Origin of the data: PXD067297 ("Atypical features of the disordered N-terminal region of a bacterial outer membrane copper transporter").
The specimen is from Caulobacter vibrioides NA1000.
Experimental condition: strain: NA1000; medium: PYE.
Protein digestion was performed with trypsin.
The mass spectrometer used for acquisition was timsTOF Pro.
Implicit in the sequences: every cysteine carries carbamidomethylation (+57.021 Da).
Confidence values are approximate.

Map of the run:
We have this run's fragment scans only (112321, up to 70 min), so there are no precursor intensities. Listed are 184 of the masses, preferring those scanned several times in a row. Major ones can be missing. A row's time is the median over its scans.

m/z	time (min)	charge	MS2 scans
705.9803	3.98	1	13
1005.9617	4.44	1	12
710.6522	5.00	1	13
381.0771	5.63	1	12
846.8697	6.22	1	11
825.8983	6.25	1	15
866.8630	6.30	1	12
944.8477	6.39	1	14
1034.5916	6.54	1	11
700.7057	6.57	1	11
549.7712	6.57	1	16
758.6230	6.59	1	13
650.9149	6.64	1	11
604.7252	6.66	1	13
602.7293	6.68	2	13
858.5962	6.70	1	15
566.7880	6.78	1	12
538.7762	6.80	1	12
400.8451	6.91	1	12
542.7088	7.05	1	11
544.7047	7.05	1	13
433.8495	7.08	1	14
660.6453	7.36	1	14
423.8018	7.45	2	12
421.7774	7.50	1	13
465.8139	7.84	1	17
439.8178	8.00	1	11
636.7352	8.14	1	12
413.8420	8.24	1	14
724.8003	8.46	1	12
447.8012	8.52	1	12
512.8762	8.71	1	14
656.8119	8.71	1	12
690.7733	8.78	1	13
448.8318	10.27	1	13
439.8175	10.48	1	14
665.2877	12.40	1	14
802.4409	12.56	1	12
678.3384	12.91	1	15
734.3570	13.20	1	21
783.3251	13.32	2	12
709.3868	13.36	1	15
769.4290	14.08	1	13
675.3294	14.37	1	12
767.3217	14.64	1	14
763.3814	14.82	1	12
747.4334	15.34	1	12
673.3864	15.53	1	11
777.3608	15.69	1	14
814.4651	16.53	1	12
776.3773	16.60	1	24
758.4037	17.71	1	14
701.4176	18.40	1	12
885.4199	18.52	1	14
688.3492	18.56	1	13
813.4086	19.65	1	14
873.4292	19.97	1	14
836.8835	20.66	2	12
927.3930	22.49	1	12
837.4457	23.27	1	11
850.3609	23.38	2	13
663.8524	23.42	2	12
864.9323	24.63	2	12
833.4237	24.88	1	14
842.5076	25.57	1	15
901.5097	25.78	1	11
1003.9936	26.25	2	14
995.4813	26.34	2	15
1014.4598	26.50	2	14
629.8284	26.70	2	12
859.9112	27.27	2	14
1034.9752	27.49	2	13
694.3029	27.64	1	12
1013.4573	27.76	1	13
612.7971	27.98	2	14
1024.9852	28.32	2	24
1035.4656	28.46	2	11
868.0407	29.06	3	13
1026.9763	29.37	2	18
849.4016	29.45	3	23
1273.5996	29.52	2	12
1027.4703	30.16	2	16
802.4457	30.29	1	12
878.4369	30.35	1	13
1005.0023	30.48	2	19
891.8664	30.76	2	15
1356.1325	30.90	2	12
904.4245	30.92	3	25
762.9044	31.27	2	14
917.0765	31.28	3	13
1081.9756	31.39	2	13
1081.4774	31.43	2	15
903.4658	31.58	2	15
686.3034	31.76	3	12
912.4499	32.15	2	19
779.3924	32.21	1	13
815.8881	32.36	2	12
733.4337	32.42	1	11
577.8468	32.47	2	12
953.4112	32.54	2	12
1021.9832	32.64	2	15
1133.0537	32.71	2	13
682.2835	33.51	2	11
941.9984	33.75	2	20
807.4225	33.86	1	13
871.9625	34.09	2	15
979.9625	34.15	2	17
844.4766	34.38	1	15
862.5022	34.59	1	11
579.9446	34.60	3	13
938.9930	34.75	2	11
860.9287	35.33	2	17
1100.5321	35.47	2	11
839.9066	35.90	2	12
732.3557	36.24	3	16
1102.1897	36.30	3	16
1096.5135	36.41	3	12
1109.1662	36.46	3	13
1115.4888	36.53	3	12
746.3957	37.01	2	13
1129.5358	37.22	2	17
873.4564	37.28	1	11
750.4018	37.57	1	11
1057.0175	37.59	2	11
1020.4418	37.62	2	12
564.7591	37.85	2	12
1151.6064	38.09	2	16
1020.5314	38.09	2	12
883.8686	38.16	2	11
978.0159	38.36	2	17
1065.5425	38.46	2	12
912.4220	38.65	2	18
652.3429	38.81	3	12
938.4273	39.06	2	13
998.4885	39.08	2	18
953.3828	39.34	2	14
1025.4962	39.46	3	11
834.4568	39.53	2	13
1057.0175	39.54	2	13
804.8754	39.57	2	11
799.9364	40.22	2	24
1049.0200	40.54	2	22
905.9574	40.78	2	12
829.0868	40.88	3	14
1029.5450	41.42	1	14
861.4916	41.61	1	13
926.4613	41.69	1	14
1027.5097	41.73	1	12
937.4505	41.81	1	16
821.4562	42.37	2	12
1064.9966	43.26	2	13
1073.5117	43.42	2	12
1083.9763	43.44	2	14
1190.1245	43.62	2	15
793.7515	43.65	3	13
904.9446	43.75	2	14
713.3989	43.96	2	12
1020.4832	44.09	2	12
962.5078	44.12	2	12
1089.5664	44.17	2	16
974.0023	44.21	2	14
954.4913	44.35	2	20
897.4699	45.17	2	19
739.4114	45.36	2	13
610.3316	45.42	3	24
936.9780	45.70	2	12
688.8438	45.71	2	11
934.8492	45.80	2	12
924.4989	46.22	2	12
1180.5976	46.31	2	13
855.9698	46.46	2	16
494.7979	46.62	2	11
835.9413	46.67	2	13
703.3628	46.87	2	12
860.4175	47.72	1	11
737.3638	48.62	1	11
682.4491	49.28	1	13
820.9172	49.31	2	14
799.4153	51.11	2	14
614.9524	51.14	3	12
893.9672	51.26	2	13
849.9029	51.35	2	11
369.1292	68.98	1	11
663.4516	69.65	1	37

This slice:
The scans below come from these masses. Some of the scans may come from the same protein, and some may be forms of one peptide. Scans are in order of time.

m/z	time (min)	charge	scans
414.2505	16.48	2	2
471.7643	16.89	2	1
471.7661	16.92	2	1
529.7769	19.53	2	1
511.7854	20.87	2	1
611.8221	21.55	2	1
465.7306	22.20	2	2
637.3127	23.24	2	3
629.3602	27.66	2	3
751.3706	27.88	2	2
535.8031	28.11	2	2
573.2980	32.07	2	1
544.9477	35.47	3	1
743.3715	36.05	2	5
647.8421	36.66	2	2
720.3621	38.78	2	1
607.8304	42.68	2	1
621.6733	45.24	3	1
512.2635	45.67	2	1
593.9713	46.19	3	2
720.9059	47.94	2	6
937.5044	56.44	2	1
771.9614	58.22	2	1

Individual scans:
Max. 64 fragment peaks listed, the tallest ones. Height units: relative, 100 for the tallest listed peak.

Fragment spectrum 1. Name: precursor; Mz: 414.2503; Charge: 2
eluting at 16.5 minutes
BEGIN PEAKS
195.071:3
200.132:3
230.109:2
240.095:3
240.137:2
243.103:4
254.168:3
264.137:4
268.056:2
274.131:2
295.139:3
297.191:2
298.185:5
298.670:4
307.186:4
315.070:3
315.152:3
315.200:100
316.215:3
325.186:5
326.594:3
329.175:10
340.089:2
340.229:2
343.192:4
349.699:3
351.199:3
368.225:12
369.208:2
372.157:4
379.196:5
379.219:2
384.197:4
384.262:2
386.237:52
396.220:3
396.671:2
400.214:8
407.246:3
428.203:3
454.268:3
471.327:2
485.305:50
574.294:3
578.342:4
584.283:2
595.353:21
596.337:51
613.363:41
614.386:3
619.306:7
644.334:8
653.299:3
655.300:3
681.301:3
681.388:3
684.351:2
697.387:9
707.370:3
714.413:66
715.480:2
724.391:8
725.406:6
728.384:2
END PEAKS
Interpretation: LTQVAPAK - very high, 99%
Peak identities:
| m/z | ion |
|---|---|
| 315.200 | y3 |
| 386.237 | y4 |
| 485.305 | y5 |
| 613.363 | y6 |
| 307.186 | y6^2 |
| 714.413 | y7 |
| 343.192 | b3 |
| 681.388 | b7 |
| 297.191 | y3-H2O |
| 368.225 | y4-H2O |
| 369.208 | y4-NH3 |
| 596.337 | y6-NH3 |
| 298.670 | y6-NH3^2 |
| 697.387 | y7-NH3 |
| 325.186 | b3-H2O |
| 396.220 | int(QVAP) |
| 400.214 | int(TQVA) |

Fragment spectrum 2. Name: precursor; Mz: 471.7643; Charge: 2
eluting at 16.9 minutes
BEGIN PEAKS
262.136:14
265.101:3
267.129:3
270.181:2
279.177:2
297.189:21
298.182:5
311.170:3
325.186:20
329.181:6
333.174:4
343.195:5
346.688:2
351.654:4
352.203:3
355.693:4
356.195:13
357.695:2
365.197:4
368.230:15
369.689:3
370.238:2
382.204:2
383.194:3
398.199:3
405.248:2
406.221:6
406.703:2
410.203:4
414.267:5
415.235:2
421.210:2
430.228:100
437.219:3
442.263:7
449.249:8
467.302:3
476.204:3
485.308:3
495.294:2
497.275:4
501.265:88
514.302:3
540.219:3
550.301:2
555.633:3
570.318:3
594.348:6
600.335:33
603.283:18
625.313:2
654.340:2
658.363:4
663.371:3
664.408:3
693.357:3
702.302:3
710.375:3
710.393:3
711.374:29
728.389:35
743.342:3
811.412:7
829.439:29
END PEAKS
Compared with scan 1, the neutral mass is about 115.03 Da heavier. Shared peaks include that scan's b3. Moved by the same mass: scan 1's y3 to 430.228 (y4 here), y4 to 501.265 (y5 here), y5 to 600.335 (y6 here), y6 to 728.389 (y7 here), y7 to 829.439 (y8 here).
Interpretation: LTQVAPAKD - very high, 99%
Peak identities:
| m/z | ion |
|---|---|
| 262.136 | y2 |
| 333.174 | y3 |
| 430.228 | y4 |
| 501.265 | y5 |
| 600.335 | y6 |
| 728.389 | y7 |
| 829.439 | y8 |
| 343.195 | b3 |
| 442.263 | b4 |
| 405.248 | b8^2 |
| 710.375 | y7-H2O |
| 355.693 | y7-H2O^2 |
| 406.221 | y8-H2O^2 |
| 325.186 | b3-H2O |
| 495.294 | b5-H2O |
| 663.371 | b7-H2O |
| 414.267 | a4 |
| 297.189 | int(PAK) |
| 311.170 | int(TQV-H2O) |
| 329.181 | int(TQV) |
| 368.230 | int(APAK) |

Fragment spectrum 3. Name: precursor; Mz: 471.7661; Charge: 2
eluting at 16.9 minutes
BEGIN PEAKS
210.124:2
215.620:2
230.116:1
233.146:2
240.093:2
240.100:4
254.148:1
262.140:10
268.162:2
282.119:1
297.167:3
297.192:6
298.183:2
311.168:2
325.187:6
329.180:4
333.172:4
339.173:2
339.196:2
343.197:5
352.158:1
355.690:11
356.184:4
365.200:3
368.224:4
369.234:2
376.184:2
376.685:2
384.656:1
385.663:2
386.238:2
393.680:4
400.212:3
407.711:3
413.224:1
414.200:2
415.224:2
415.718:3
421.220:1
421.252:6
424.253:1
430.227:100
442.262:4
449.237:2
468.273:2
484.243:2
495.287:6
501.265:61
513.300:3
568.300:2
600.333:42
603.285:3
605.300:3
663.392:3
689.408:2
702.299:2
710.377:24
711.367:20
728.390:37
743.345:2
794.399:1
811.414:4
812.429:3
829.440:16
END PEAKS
The same precursor as scan 2 and at about the same time. Recurring here: that scan's b4, y2, y3, y4, y5, y6, y7 and y8.
Interpretation: LTQVAPAKD - very high, 99%
Peak identities:
| m/z | ion |
|---|---|
| 262.140 | y2 |
| 333.172 | y3 |
| 430.227 | y4 |
| 215.620 | y4^2 |
| 501.265 | y5 |
| 600.333 | y6 |
| 728.390 | y7 |
| 829.440 | y8 |
| 415.224 | y8^2 |
| 343.197 | b3 |
| 442.262 | b4 |
| 513.300 | b5 |
| 484.243 | y5-NH3 |
| 710.377 | y7-H2O |
| 711.367 | y7-NH3 |
| 355.690 | y7-H2O^2 |
| 356.184 | y7-NH3^2 |
| 325.187 | b3-H2O |
| 424.253 | b4-H2O |
| 495.287 | b5-H2O |
| 268.162 | int(VAP) |
| 297.192 | int(PAK) |
| 311.168 | int(TQV-H2O) |
| 329.180 | int(TQV) |

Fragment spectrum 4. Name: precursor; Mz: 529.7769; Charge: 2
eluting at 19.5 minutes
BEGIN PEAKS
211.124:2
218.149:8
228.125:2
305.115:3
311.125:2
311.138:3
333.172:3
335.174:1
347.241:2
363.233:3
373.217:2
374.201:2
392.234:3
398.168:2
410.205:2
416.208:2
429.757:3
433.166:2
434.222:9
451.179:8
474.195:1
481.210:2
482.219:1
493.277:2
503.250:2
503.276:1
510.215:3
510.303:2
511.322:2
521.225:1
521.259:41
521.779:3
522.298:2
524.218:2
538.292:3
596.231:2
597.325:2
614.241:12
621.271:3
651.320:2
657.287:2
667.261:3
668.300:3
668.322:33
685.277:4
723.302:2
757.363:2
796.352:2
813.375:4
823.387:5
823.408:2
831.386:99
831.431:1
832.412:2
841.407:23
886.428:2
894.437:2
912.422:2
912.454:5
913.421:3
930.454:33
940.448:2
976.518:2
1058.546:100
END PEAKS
Interpretation: KVYFSTDAK - very high, 99%
Peak identities:
| m/z | ion |
|---|---|
| 218.149 | y2 |
| 333.172 | y3 |
| 434.222 | y4 |
| 521.259 | y5 |
| 668.322 | y6 |
| 831.386 | y7 |
| 930.454 | y8 |
| 841.407 | b7 |
| 912.454 | b8 |
| 416.208 | y4-H2O |
| 503.250 | y5-H2O |
| 813.375 | y7-H2O |
| 913.421 | y8-NH3 |
| 373.217 | b3-H2O |
| 374.201 | b3-NH3 |
| 894.437 | b8-H2O |
| 363.233 | a3 |
| 1058.546 | parent |
| 311.138 | int(YF) |
| 398.168 | int(YFS) |
| 410.205 | int(VYF) |
| 451.179 | int(FSTD) |

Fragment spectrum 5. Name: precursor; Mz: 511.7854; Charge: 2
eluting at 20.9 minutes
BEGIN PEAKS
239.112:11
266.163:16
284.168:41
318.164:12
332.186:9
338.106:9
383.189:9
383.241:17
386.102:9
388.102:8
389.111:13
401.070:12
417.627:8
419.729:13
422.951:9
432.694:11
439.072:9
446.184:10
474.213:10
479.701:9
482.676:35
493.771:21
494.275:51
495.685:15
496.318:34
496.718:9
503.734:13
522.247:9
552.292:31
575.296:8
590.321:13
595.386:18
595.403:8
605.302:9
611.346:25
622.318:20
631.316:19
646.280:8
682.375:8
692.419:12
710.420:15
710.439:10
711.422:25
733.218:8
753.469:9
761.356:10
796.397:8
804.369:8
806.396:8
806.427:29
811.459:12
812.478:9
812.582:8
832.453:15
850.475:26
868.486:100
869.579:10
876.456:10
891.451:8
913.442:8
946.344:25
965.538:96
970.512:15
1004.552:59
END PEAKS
Interpretation: GPGTDVLVHK - very high, 99%
Peak identities:
| m/z | ion |
|---|---|
| 284.168 | y2 |
| 383.241 | y3 |
| 496.318 | y4 |
| 595.386 | y5 |
| 710.420 | y6 |
| 811.459 | y7 |
| 868.486 | y8 |
| 965.538 | y9 |
| 876.456 | b9 |
| 266.163 | y2-H2O |
| 692.419 | y6-H2O |
| 850.475 | y8-H2O |
| 622.318 | b7-H2O |

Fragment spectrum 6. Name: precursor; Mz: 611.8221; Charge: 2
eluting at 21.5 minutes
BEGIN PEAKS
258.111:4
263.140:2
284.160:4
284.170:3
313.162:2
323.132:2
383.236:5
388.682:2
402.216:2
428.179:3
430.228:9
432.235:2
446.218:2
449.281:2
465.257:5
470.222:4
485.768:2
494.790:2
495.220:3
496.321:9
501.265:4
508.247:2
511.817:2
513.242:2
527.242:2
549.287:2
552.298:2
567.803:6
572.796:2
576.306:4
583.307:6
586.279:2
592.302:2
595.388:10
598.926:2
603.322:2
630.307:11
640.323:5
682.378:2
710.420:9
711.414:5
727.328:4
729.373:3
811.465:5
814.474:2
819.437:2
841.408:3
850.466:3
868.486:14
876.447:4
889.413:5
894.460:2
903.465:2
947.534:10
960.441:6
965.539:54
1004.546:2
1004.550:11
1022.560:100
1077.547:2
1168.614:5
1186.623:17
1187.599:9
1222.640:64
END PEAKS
Relative to scan 5, the neutral mass is about 200.07 Da heavier. Shared peaks include that scan's y2, y3, y4, y5, y6, y7, y8 and y9.
Interpretation: AQ[Deamidated]GPGTDVLVHK - very high, 99%
Peak identities:
| m/z | ion |
|---|---|
| 284.170 | y2 |
| 383.236 | y3 |
| 496.321 | y4 |
| 595.388 | y5 |
| 710.420 | y6 |
| 811.465 | y7 |
| 868.486 | y8 |
| 965.539 | y9 |
| 1022.560 | y10 |
| 576.306 | y11^2 |
| 258.111 | b3 |
| 727.328 | b8 |
| 850.466 | y8-H2O |
| 947.534 | y9-H2O |
| 1004.550 | y10-H2O |
| 567.803 | y11-NH3^2 |
| 495.220 | b6-H2O |
| 603.322 | parent-NH3^2 |
| 1222.640 | parent |
| 470.222 | int(PGTDV) |
| 583.307 | int(PGTDVL) |

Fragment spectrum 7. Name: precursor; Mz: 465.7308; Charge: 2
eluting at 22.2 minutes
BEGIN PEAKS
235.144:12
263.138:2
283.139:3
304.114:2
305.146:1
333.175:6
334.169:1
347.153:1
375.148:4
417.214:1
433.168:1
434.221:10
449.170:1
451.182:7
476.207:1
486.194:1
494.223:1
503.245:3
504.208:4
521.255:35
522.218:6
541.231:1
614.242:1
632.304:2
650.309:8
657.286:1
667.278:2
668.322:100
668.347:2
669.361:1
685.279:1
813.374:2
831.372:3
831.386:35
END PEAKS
Compared with scan 4, this peptide measures about 128.09 Da lighter. The peaks in common include that scan's y3, y4, y5, y6 and y7.
Interpretation: VYFSTDAK - very high, 99%
Peak identities:
| m/z | ion |
|---|---|
| 333.175 | y3 |
| 434.221 | y4 |
| 521.255 | y5 |
| 668.322 | y6 |
| 831.386 | y7 |
| 263.138 | b2 |
| 503.245 | y5-H2O |
| 650.309 | y6-H2O |
| 813.374 | y7-H2O |
| 235.144 | a2 |
| 304.114 | int(STD) |
| 375.148 | int(STDA) |
| 451.182 | int(FSTD) |

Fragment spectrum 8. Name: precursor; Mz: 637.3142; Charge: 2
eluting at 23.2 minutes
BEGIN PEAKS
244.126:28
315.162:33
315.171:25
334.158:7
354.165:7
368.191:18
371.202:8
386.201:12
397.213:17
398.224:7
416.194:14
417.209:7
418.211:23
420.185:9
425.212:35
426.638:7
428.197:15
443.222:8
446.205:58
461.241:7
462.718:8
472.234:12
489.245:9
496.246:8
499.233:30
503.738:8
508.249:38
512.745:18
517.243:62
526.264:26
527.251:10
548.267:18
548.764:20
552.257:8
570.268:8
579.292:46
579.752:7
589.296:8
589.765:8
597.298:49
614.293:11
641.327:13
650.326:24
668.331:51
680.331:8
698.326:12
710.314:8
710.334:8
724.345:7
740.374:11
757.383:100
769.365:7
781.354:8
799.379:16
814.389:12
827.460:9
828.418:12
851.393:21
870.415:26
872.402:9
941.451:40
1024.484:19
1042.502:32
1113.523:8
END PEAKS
Interpretation: TAAAMAPAGAGATAAA - very high, 99%
Peak identities:
| m/z | ion |
|---|---|
| 461.241 | y6 |
| 589.296 | y8 |
| 757.383 | y10 |
| 828.418 | y11 |
| 244.126 | b3 |
| 315.162 | b4 |
| 446.205 | b5 |
| 517.243 | b6 |
| 614.293 | b7 |
| 870.415 | b11 |
| 941.451 | b12 |
| 1042.502 | b13 |
| 1113.523 | b14 |
| 386.201 | y5-H2O |
| 443.222 | y6-H2O |
| 428.197 | b5-H2O |
| 499.233 | b6-H2O |
| 724.345 | b9-H2O |
| 1024.484 | b13-H2O |
| 418.211 | a5 |
| 489.245 | a6 |
| 425.212 | int(PAGAGA) |

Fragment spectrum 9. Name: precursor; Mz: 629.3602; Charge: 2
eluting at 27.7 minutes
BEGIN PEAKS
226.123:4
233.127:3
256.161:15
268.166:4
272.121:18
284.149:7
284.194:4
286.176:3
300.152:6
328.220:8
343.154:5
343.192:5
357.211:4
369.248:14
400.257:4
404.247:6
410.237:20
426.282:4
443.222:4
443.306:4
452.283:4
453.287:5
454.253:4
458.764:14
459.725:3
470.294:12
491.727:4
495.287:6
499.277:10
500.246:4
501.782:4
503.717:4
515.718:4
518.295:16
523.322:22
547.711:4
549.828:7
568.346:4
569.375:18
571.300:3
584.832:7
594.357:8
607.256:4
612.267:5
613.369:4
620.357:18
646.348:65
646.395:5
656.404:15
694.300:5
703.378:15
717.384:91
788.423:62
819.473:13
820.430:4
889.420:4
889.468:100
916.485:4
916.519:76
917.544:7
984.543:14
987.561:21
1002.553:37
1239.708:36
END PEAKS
Interpretation: AAILTAAGANSGLK - very high, 99%
Peak identities:
| m/z | ion |
|---|---|
| 404.247 | y4 |
| 518.295 | y5 |
| 646.348 | y7 |
| 717.384 | y8 |
| 788.423 | y9 |
| 889.468 | y10 |
| 1002.553 | y11 |
| 501.782 | y11^2 |
| 256.161 | b3 |
| 369.248 | b4 |
| 470.294 | b5 |
| 984.543 | y11-H2O |
| 584.832 | y13-H2O^2 |
| 452.283 | b5-H2O |
| 523.322 | b6-H2O |
| 594.357 | b7-H2O |
| 620.357 | parent-H2O^2 |
| 268.166 | int(LTA-H2O) |
| 286.176 | int(LTA) |
| 328.220 | int(ILT) |
| 357.211 | int(LTAA) |

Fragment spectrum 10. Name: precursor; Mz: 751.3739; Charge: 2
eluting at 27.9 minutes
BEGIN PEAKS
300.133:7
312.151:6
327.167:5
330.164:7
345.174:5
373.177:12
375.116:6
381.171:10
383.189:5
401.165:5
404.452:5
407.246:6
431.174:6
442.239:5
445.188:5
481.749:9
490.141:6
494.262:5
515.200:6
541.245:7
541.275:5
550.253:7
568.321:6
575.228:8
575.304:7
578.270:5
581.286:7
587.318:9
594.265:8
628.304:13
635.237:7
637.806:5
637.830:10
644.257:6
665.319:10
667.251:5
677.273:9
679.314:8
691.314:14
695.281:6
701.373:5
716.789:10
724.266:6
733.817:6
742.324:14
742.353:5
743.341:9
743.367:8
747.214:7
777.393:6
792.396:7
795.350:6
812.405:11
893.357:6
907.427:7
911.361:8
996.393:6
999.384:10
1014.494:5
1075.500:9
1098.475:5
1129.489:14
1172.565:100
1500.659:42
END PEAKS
Interpretation: DLTPPADITNAM[Oxidation]AR - high, 90%
Peak identities:
| m/z | ion |
|---|---|
| 578.270 | y5 |
| 679.314 | y6 |
| 792.396 | y7 |
| 907.427 | y8 |
| 1172.565 | y11 |
| 330.164 | b3 |
| 628.304 | y12-H2O^2 |
| 312.151 | b3-H2O |
| 742.353 | parent-H2O^2 |
| 381.171 | int(PPAD) |

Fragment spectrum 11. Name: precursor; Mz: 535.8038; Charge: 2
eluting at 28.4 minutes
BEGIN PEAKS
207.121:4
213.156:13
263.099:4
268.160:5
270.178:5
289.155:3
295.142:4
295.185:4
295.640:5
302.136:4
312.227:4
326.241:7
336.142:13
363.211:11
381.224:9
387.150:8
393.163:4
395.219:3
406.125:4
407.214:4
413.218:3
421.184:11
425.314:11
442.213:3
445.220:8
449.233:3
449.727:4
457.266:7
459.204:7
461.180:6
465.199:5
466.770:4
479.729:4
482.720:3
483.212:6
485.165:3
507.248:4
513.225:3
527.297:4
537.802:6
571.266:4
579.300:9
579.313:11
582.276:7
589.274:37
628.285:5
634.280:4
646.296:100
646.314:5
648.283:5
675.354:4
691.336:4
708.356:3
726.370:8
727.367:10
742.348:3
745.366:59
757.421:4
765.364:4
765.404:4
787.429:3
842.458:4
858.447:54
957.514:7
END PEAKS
Interpretation: LVLVGPAGCGK - very high, 99%
Peak identities:
| m/z | ion |
|---|---|
| 421.184 | y4 |
| 589.274 | y6 |
| 295.142 | y6^2 |
| 646.296 | y7 |
| 745.366 | y8 |
| 858.447 | y9 |
| 957.514 | y10 |
| 213.156 | b2 |
| 326.241 | b3 |
| 425.314 | b4 |
| 527.297 | parent-NH3^2 |
| 270.178 | int(LVG) |
| 312.227 | int(VLV) |

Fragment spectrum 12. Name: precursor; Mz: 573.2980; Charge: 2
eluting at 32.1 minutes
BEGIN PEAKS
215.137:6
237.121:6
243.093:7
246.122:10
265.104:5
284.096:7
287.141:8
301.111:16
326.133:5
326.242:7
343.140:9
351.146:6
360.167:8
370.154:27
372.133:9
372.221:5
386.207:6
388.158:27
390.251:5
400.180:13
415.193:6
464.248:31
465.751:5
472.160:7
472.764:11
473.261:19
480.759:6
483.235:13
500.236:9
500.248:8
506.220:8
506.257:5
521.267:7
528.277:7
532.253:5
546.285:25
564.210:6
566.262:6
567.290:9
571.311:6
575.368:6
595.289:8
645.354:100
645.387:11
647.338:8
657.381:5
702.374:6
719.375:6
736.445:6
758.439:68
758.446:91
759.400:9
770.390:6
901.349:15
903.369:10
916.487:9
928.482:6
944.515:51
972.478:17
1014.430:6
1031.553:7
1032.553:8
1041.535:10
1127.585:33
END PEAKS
Interpretation: NSWLVNADVK - very high, 99%
Peak identities:
| m/z | ion |
|---|---|
| 546.285 | y5 |
| 645.354 | y6 |
| 758.439 | y7 |
| 944.515 | y8 |
| 472.764 | y8^2 |
| 1031.553 | y9 |
| 388.158 | b3 |
| 528.277 | y5-H2O |
| 464.248 | y8-NH3^2 |
| 370.154 | b3-H2O |
| 483.235 | b4-H2O |
| 360.167 | a3 |
| 301.111 | int(NAD) |
| 400.180 | int(VNAD) |
| 1032.553 | y9+i |

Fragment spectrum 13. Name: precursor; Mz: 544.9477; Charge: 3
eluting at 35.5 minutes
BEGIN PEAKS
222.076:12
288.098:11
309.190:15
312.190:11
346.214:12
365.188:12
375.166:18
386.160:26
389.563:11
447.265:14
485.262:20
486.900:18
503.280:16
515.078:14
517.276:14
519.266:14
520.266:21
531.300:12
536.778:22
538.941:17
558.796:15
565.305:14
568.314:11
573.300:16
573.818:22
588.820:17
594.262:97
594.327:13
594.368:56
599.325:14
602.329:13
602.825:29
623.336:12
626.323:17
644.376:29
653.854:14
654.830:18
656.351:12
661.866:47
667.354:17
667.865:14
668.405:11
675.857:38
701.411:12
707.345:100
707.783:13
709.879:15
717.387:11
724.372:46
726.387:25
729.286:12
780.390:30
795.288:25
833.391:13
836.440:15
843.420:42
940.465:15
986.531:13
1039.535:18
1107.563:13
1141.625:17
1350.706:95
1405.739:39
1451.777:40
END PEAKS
Interpretation: AHVGNDIKPTLGFTY - very high, 99%
Peak identities:
| m/z | ion |
|---|---|
| 365.188 | b4 |
| 594.262 | b6 |
| 707.345 | b7 |
| 517.276 | b10^2 |
| 573.818 | b11^2 |
| 602.329 | b12^2 |
| 1350.706 | b13 |
| 675.857 | b13^2 |
| 1451.777 | b14 |
| 726.387 | b14^2 |
| 780.390 | y7-H2O |
| 626.323 | y11-NH3^2 |
| 654.830 | y12-NH3^2 |
| 565.305 | b11-NH3^2 |
| 667.354 | b13-NH3^2 |
| 717.387 | b14-H2O^2 |
| 538.941 | parent-H2O^3 |
| 312.190 | int(PTL) |

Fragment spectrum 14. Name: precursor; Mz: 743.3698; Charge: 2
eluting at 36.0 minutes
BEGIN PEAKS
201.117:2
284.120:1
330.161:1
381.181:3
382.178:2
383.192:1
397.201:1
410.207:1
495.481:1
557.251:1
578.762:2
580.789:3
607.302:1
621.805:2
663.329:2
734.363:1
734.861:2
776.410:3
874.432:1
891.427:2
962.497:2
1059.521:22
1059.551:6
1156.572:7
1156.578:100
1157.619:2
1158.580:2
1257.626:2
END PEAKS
Relative to scan 10, this peptide measures about 16.01 Da lighter. Shared peaks include scan 10's b3. Moved by the same mass: that scan's y8 to 891.427, y11 to 1156.578.
Interpretation: DLTPPADITNAMAR - high, 90%
Peak identities:
| m/z | ion |
|---|---|
| 663.329 | y6 |
| 776.410 | y7 |
| 891.427 | y8 |
| 1059.521 | y10 |
| 1156.578 | y11 |
| 1257.626 | y12 |
| 330.161 | b3 |
| 734.363 | parent-H2O^2 |
| 734.861 | parent-NH3^2 |

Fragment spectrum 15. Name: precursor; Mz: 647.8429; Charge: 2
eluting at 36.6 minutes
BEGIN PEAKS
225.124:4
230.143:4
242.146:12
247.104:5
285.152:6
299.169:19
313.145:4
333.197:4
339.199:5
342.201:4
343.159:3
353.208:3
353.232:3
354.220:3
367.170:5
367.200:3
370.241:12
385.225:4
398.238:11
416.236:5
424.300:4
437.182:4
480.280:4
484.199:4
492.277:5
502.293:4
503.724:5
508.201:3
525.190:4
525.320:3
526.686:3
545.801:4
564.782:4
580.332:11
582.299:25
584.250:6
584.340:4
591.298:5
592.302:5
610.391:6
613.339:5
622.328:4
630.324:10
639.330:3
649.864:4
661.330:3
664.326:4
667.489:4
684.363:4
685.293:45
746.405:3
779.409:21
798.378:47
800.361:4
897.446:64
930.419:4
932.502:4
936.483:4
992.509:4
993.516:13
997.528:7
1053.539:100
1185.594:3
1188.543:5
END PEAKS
Interpretation: IQGVVLTMYDR - very high, 99%
Peak identities:
| m/z | ion |
|---|---|
| 584.250 | y4 |
| 685.293 | y5 |
| 798.378 | y6 |
| 897.446 | y7 |
| 1053.539 | y9 |
| 591.298 | y10^2 |
| 242.146 | b2 |
| 299.169 | b3 |
| 398.238 | b4 |
| 610.391 | b6 |
| 582.299 | y10-H2O^2 |
| 225.124 | b2-NH3 |
| 480.280 | b5-NH3 |
| 370.241 | a4 |
| 639.330 | parent-NH3^2 |
| 285.152 | int(QGV) |

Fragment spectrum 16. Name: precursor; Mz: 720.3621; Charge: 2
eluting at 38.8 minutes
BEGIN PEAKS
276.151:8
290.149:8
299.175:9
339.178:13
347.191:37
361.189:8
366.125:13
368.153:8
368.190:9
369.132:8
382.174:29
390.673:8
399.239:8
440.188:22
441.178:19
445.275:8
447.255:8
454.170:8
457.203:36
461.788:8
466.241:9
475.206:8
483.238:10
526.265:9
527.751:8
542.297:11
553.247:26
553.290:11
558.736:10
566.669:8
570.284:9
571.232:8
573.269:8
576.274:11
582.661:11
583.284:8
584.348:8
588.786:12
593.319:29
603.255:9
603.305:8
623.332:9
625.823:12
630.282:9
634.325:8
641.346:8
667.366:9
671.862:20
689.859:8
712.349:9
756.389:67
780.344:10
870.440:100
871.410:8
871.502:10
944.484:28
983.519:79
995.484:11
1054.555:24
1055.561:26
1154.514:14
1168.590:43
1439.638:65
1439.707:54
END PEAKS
Interpretation: GDVNAINYFVAQ[Deamidated]K - very high, 98%
Peak identities:
| m/z | ion |
|---|---|
| 276.151 | y2 |
| 347.191 | y3 |
| 593.319 | y5 |
| 756.389 | y6 |
| 870.440 | y7 |
| 983.519 | y8 |
| 1054.555 | y9 |
| 1168.590 | y10 |
| 457.203 | b5 |
| 570.284 | b6 |
| 625.823 | y11-NH3^2 |
| 368.153 | b4-H2O |
| 1439.707 | parent |
| 1055.561 | y9+i |

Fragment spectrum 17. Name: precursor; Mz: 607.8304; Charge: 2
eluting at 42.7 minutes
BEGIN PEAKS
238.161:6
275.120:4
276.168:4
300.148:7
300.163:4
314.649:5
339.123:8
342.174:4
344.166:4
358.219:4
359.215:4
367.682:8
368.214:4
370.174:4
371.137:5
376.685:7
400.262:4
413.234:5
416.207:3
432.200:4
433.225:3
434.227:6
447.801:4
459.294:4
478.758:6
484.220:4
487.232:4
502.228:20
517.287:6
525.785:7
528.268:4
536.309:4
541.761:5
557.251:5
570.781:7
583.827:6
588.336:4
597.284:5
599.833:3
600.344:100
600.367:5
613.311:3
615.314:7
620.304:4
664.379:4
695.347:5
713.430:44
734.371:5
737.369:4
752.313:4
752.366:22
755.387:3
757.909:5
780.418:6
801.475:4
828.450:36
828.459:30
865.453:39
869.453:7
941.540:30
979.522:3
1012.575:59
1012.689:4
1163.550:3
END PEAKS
Interpretation: AMALDLPNITR - very high, 99%
Peak identities:
| m/z | ion |
|---|---|
| 276.168 | y2 |
| 600.344 | y5 |
| 713.430 | y6 |
| 828.459 | y7 |
| 941.540 | y8 |
| 1012.575 | y9 |
| 502.228 | b5 |
| 615.314 | b6 |
| 484.220 | b5-H2O |

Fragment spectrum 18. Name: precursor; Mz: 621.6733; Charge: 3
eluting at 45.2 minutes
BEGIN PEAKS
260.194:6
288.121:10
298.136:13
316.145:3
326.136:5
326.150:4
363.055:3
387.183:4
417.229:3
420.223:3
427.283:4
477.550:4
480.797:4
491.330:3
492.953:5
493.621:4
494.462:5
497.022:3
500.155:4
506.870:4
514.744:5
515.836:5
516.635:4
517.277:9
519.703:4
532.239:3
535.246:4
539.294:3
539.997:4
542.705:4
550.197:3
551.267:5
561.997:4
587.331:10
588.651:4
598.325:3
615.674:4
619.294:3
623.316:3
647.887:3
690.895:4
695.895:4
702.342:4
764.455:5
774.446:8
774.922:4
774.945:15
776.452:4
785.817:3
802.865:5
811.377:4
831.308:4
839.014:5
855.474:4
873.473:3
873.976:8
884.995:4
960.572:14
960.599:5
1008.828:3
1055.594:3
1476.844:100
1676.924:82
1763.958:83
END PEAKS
Interpretation: VSEAPSFGKPVLLYDLK - high, 90%
Peak identities:
| m/z | ion |
|---|---|
| 260.194 | y2 |
| 764.455 | y6 |
| 960.572 | y8 |
| 480.797 | y8^2 |
| 1476.844 | y13 |
| 774.446 | y14^2 |
| 516.635 | y14^3 |
| 1676.924 | y15 |
| 1763.958 | y16 |
| 316.145 | b3 |
| 387.183 | b4 |
| 873.473 | y16-H2O^2 |
| 873.976 | y16-NH3^2 |
| 298.136 | b3-H2O |
| 598.325 | b12-NH3^2 |
| 615.674 | parent-H2O^3 |
| 288.121 | int(SEA) |
| 420.223 | int(SFGK) |
| 517.277 | int(PSFGK) |
| 774.945 | y14^2+i |

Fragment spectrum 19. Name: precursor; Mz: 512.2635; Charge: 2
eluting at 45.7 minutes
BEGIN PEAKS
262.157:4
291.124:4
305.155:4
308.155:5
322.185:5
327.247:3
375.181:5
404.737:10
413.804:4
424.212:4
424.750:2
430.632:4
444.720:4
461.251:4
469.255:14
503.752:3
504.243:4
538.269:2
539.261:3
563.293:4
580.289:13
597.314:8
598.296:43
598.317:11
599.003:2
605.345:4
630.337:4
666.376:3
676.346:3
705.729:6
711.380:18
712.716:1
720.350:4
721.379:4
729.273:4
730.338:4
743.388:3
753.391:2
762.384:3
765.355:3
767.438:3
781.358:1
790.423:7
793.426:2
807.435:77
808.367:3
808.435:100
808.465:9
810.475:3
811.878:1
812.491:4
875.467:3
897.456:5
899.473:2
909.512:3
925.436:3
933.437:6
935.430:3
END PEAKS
Interpretation: TNPLQ[Deamidated]FFR - very high, 98%
Peak identities:
| m/z | ion |
|---|---|
| 322.185 | y2 |
| 469.255 | y3 |
| 598.296 | y4 |
| 711.380 | y5 |
| 808.435 | y6 |
| 580.289 | y4-H2O |
| 503.752 | parent-NH3^2 |

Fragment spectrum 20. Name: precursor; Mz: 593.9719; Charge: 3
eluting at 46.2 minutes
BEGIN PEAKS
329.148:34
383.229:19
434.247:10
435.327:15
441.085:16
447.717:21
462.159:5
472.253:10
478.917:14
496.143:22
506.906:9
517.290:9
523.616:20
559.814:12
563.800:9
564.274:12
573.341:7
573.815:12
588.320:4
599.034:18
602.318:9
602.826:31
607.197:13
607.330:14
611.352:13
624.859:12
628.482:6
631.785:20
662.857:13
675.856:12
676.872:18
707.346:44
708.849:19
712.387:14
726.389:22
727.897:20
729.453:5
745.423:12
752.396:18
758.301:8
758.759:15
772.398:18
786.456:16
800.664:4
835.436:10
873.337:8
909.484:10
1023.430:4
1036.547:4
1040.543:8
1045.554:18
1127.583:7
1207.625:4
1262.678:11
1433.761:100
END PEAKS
Relative to scan 13, the neutral mass is about 147.07 Da heavier. Recurring here: that scan's b7, b11^2, b12^2, b13^2 and b14^2.
Interpretation: AHVGNDIKPTLGFTYF - high, 85%; else something unlisted - very low, 15%
Peak identities:
| m/z | ion |
|---|---|
| 329.148 | y2 |
| 707.346 | b7 |
| 835.436 | b8 |
| 573.815 | b11^2 |
| 602.318 | b12^2 |
| 675.856 | b13^2 |
| 726.389 | b14^2 |
| 1433.761 | b14-H2O |

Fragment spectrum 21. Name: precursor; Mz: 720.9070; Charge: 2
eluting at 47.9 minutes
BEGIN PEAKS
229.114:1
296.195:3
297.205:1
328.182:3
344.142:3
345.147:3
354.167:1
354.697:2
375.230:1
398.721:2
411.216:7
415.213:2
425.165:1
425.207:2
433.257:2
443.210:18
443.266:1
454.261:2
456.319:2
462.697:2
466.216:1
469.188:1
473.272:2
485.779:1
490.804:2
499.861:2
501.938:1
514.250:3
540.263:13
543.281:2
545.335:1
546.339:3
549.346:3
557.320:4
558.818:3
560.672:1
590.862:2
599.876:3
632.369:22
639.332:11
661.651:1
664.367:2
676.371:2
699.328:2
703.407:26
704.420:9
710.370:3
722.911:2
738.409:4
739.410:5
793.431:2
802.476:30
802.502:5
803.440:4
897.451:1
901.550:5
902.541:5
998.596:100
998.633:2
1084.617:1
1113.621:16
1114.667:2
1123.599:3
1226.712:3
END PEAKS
Interpretation: VDLDPVVASIGLSR - very high, 99%
Peak identities:
| m/z | ion |
|---|---|
| 375.230 | y3 |
| 545.335 | y5 |
| 632.369 | y6 |
| 703.407 | y7 |
| 802.476 | y8 |
| 901.550 | y9 |
| 998.596 | y10 |
| 1113.621 | y11 |
| 557.320 | y11^2 |
| 1226.712 | y12 |
| 328.182 | b3 |
| 443.210 | b4 |
| 540.263 | b5 |
| 639.332 | b6 |
| 738.409 | b7 |
| 490.804 | y10-H2O^2 |
| 425.207 | b4-H2O |
| 296.195 | int(PVV) |
| 344.142 | int(DLD) |
| 454.261 | int(PVVAS) |

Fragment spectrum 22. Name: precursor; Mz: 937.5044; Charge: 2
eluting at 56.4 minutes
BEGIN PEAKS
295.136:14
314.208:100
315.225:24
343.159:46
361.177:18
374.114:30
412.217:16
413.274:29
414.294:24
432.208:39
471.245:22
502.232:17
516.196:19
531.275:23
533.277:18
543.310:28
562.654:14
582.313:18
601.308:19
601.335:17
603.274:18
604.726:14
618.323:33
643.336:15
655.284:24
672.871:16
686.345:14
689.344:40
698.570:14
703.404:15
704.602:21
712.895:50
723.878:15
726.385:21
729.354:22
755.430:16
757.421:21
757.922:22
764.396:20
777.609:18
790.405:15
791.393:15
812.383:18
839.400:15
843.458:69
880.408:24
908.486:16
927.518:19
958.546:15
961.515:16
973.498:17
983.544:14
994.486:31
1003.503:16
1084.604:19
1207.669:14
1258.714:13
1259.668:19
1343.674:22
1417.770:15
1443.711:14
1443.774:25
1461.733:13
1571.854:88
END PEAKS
Interpretation: TVIVPADFAGLTGTVAGVGE - high, 85%; else something unlisted - very low, 15%
Peak identities:
| m/z | ion |
|---|---|
| 361.177 | y4 |
| 432.208 | y5 |
| 531.275 | y6 |
| 689.344 | y8 |
| 790.405 | y9 |
| 1461.733 | y16 |
| 314.208 | b3 |
| 413.274 | b4 |
| 843.458 | b8 |
| 1084.604 | b11 |
| 343.159 | y4-H2O |
| 1443.711 | y16-H2O |
| 502.232 | int(PADFA) |

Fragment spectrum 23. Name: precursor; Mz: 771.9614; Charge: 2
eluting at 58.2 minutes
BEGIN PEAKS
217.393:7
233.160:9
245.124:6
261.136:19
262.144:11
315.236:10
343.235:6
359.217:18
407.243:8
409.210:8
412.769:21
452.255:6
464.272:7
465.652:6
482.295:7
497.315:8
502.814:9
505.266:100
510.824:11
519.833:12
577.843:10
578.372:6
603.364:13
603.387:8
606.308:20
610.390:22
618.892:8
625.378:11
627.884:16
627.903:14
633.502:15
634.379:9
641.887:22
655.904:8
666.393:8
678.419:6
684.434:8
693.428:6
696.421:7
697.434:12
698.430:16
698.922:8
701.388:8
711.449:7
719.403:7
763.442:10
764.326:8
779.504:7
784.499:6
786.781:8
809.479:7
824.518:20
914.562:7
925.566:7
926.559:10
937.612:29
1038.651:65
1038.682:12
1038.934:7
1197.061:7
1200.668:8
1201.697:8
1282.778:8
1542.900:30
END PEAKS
Interpretation: TLKPGITILTPFLE - very high, 99%
Peak identities:
| m/z | ion |
|---|---|
| 505.266 | y4 |
| 606.308 | y5 |
| 719.403 | y6 |
| 1200.668 | y11 |
| 343.235 | b3 |
| 497.315 | b5 |
| 610.390 | b6 |
| 711.449 | b7 |
| 824.518 | b8 |
| 412.769 | b8^2 |
| 937.612 | b9 |
| 1038.651 | b10 |
| 519.833 | b10^2 |
| 1282.778 | b12 |
| 641.887 | b12^2 |
| 698.430 | b13^2 |
| 701.388 | y6-H2O |
| 693.428 | b7-H2O |
| 510.824 | b10-H2O^2 |
| 315.236 | a3 |
| 763.442 | parent-NH3^2 |
| 482.295 | int(PGITI) |

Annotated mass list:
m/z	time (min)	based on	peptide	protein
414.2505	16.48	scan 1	LTQVAPAK	ompW
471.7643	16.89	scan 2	LTQVAPAKD	ompW
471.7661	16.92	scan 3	LTQVAPAKD	ompW
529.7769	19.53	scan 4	KVYFSTDAK	ompW
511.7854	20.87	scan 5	GPGTDVLVHK	ompW
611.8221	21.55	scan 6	AQ[Deamidated]GPGTDVLVHK	ompW
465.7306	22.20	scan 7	VYFSTDAK	ompW
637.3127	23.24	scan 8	TAAAMAPAGAGATAAA	secE
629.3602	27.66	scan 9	AAILTAAGANSGLK	ompW
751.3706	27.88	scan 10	DLTPPADITNAM[Oxidation]AR	Protein QmcA (A0A0H3CDE5)
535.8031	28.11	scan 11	LVLVGPAGCGK	hdaA
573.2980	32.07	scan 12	NSWLVNADVK	ompW
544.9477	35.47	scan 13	AHVGNDIKPTLGFTY	ompW
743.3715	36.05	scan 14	DLTPPADITNAMAR	Protein QmcA (A0A0H3CDE5)
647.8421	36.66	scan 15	IQGVVLTMYDR	parA
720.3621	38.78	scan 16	GDVNAINYFVAQ[Deamidated]K	Protein QmcA (A0A0H3CDE5)
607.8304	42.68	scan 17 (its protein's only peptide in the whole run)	AMALDLPNITR	MutT/nudix family phosphohydrolase (A0A0H3CA18) (rests on one peptide)
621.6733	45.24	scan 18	VSEAPSFGKPVLLYDLK	parA
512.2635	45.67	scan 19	TNPLQ[Deamidated]FFR	secE
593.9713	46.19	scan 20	AHVGNDIKPTLGFTYF	ompW
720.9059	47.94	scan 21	VDLDPVVASIGLSR	ompW
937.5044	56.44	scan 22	TVIVPADFAGLTGTVAGVGE	Protein QmcA (A0A0H3CDE5)
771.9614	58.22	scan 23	TLKPGITILTPFLE	Protein QmcA (A0A0H3CDE5)

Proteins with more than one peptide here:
- Scans 1, 2, 3, 4, 5, 6, 7, 9, 12, 13, 20 and 21: 11 peptides of OmpW family outer membrane cation channel (ompW, A0A0H3C811). These scans cover residues 38-76, 96-107, 171-189 and 199-212 of its 214 residues.
- Scans 8 and 19: 2 peptides of Protein translocase subunit SecE (secE, A0A0H3CEJ9). These scans cover residues 19-34 and 42-49 of its 105 residues.
- Scans 10, 14, 16, 22 and 23: 4 peptides of Protein QmcA (CCNA_03485, A0A0H3CDE5). These scans cover residues 41-54, 162-175, 247-259 and 275-294 of its 324 residues.
- Scans 15 and 18: 2 peptides of Chromosome partitioning protein ParA (parA, B8GW31). These scans cover residues 184-194 and 225-241 of its 267 residues.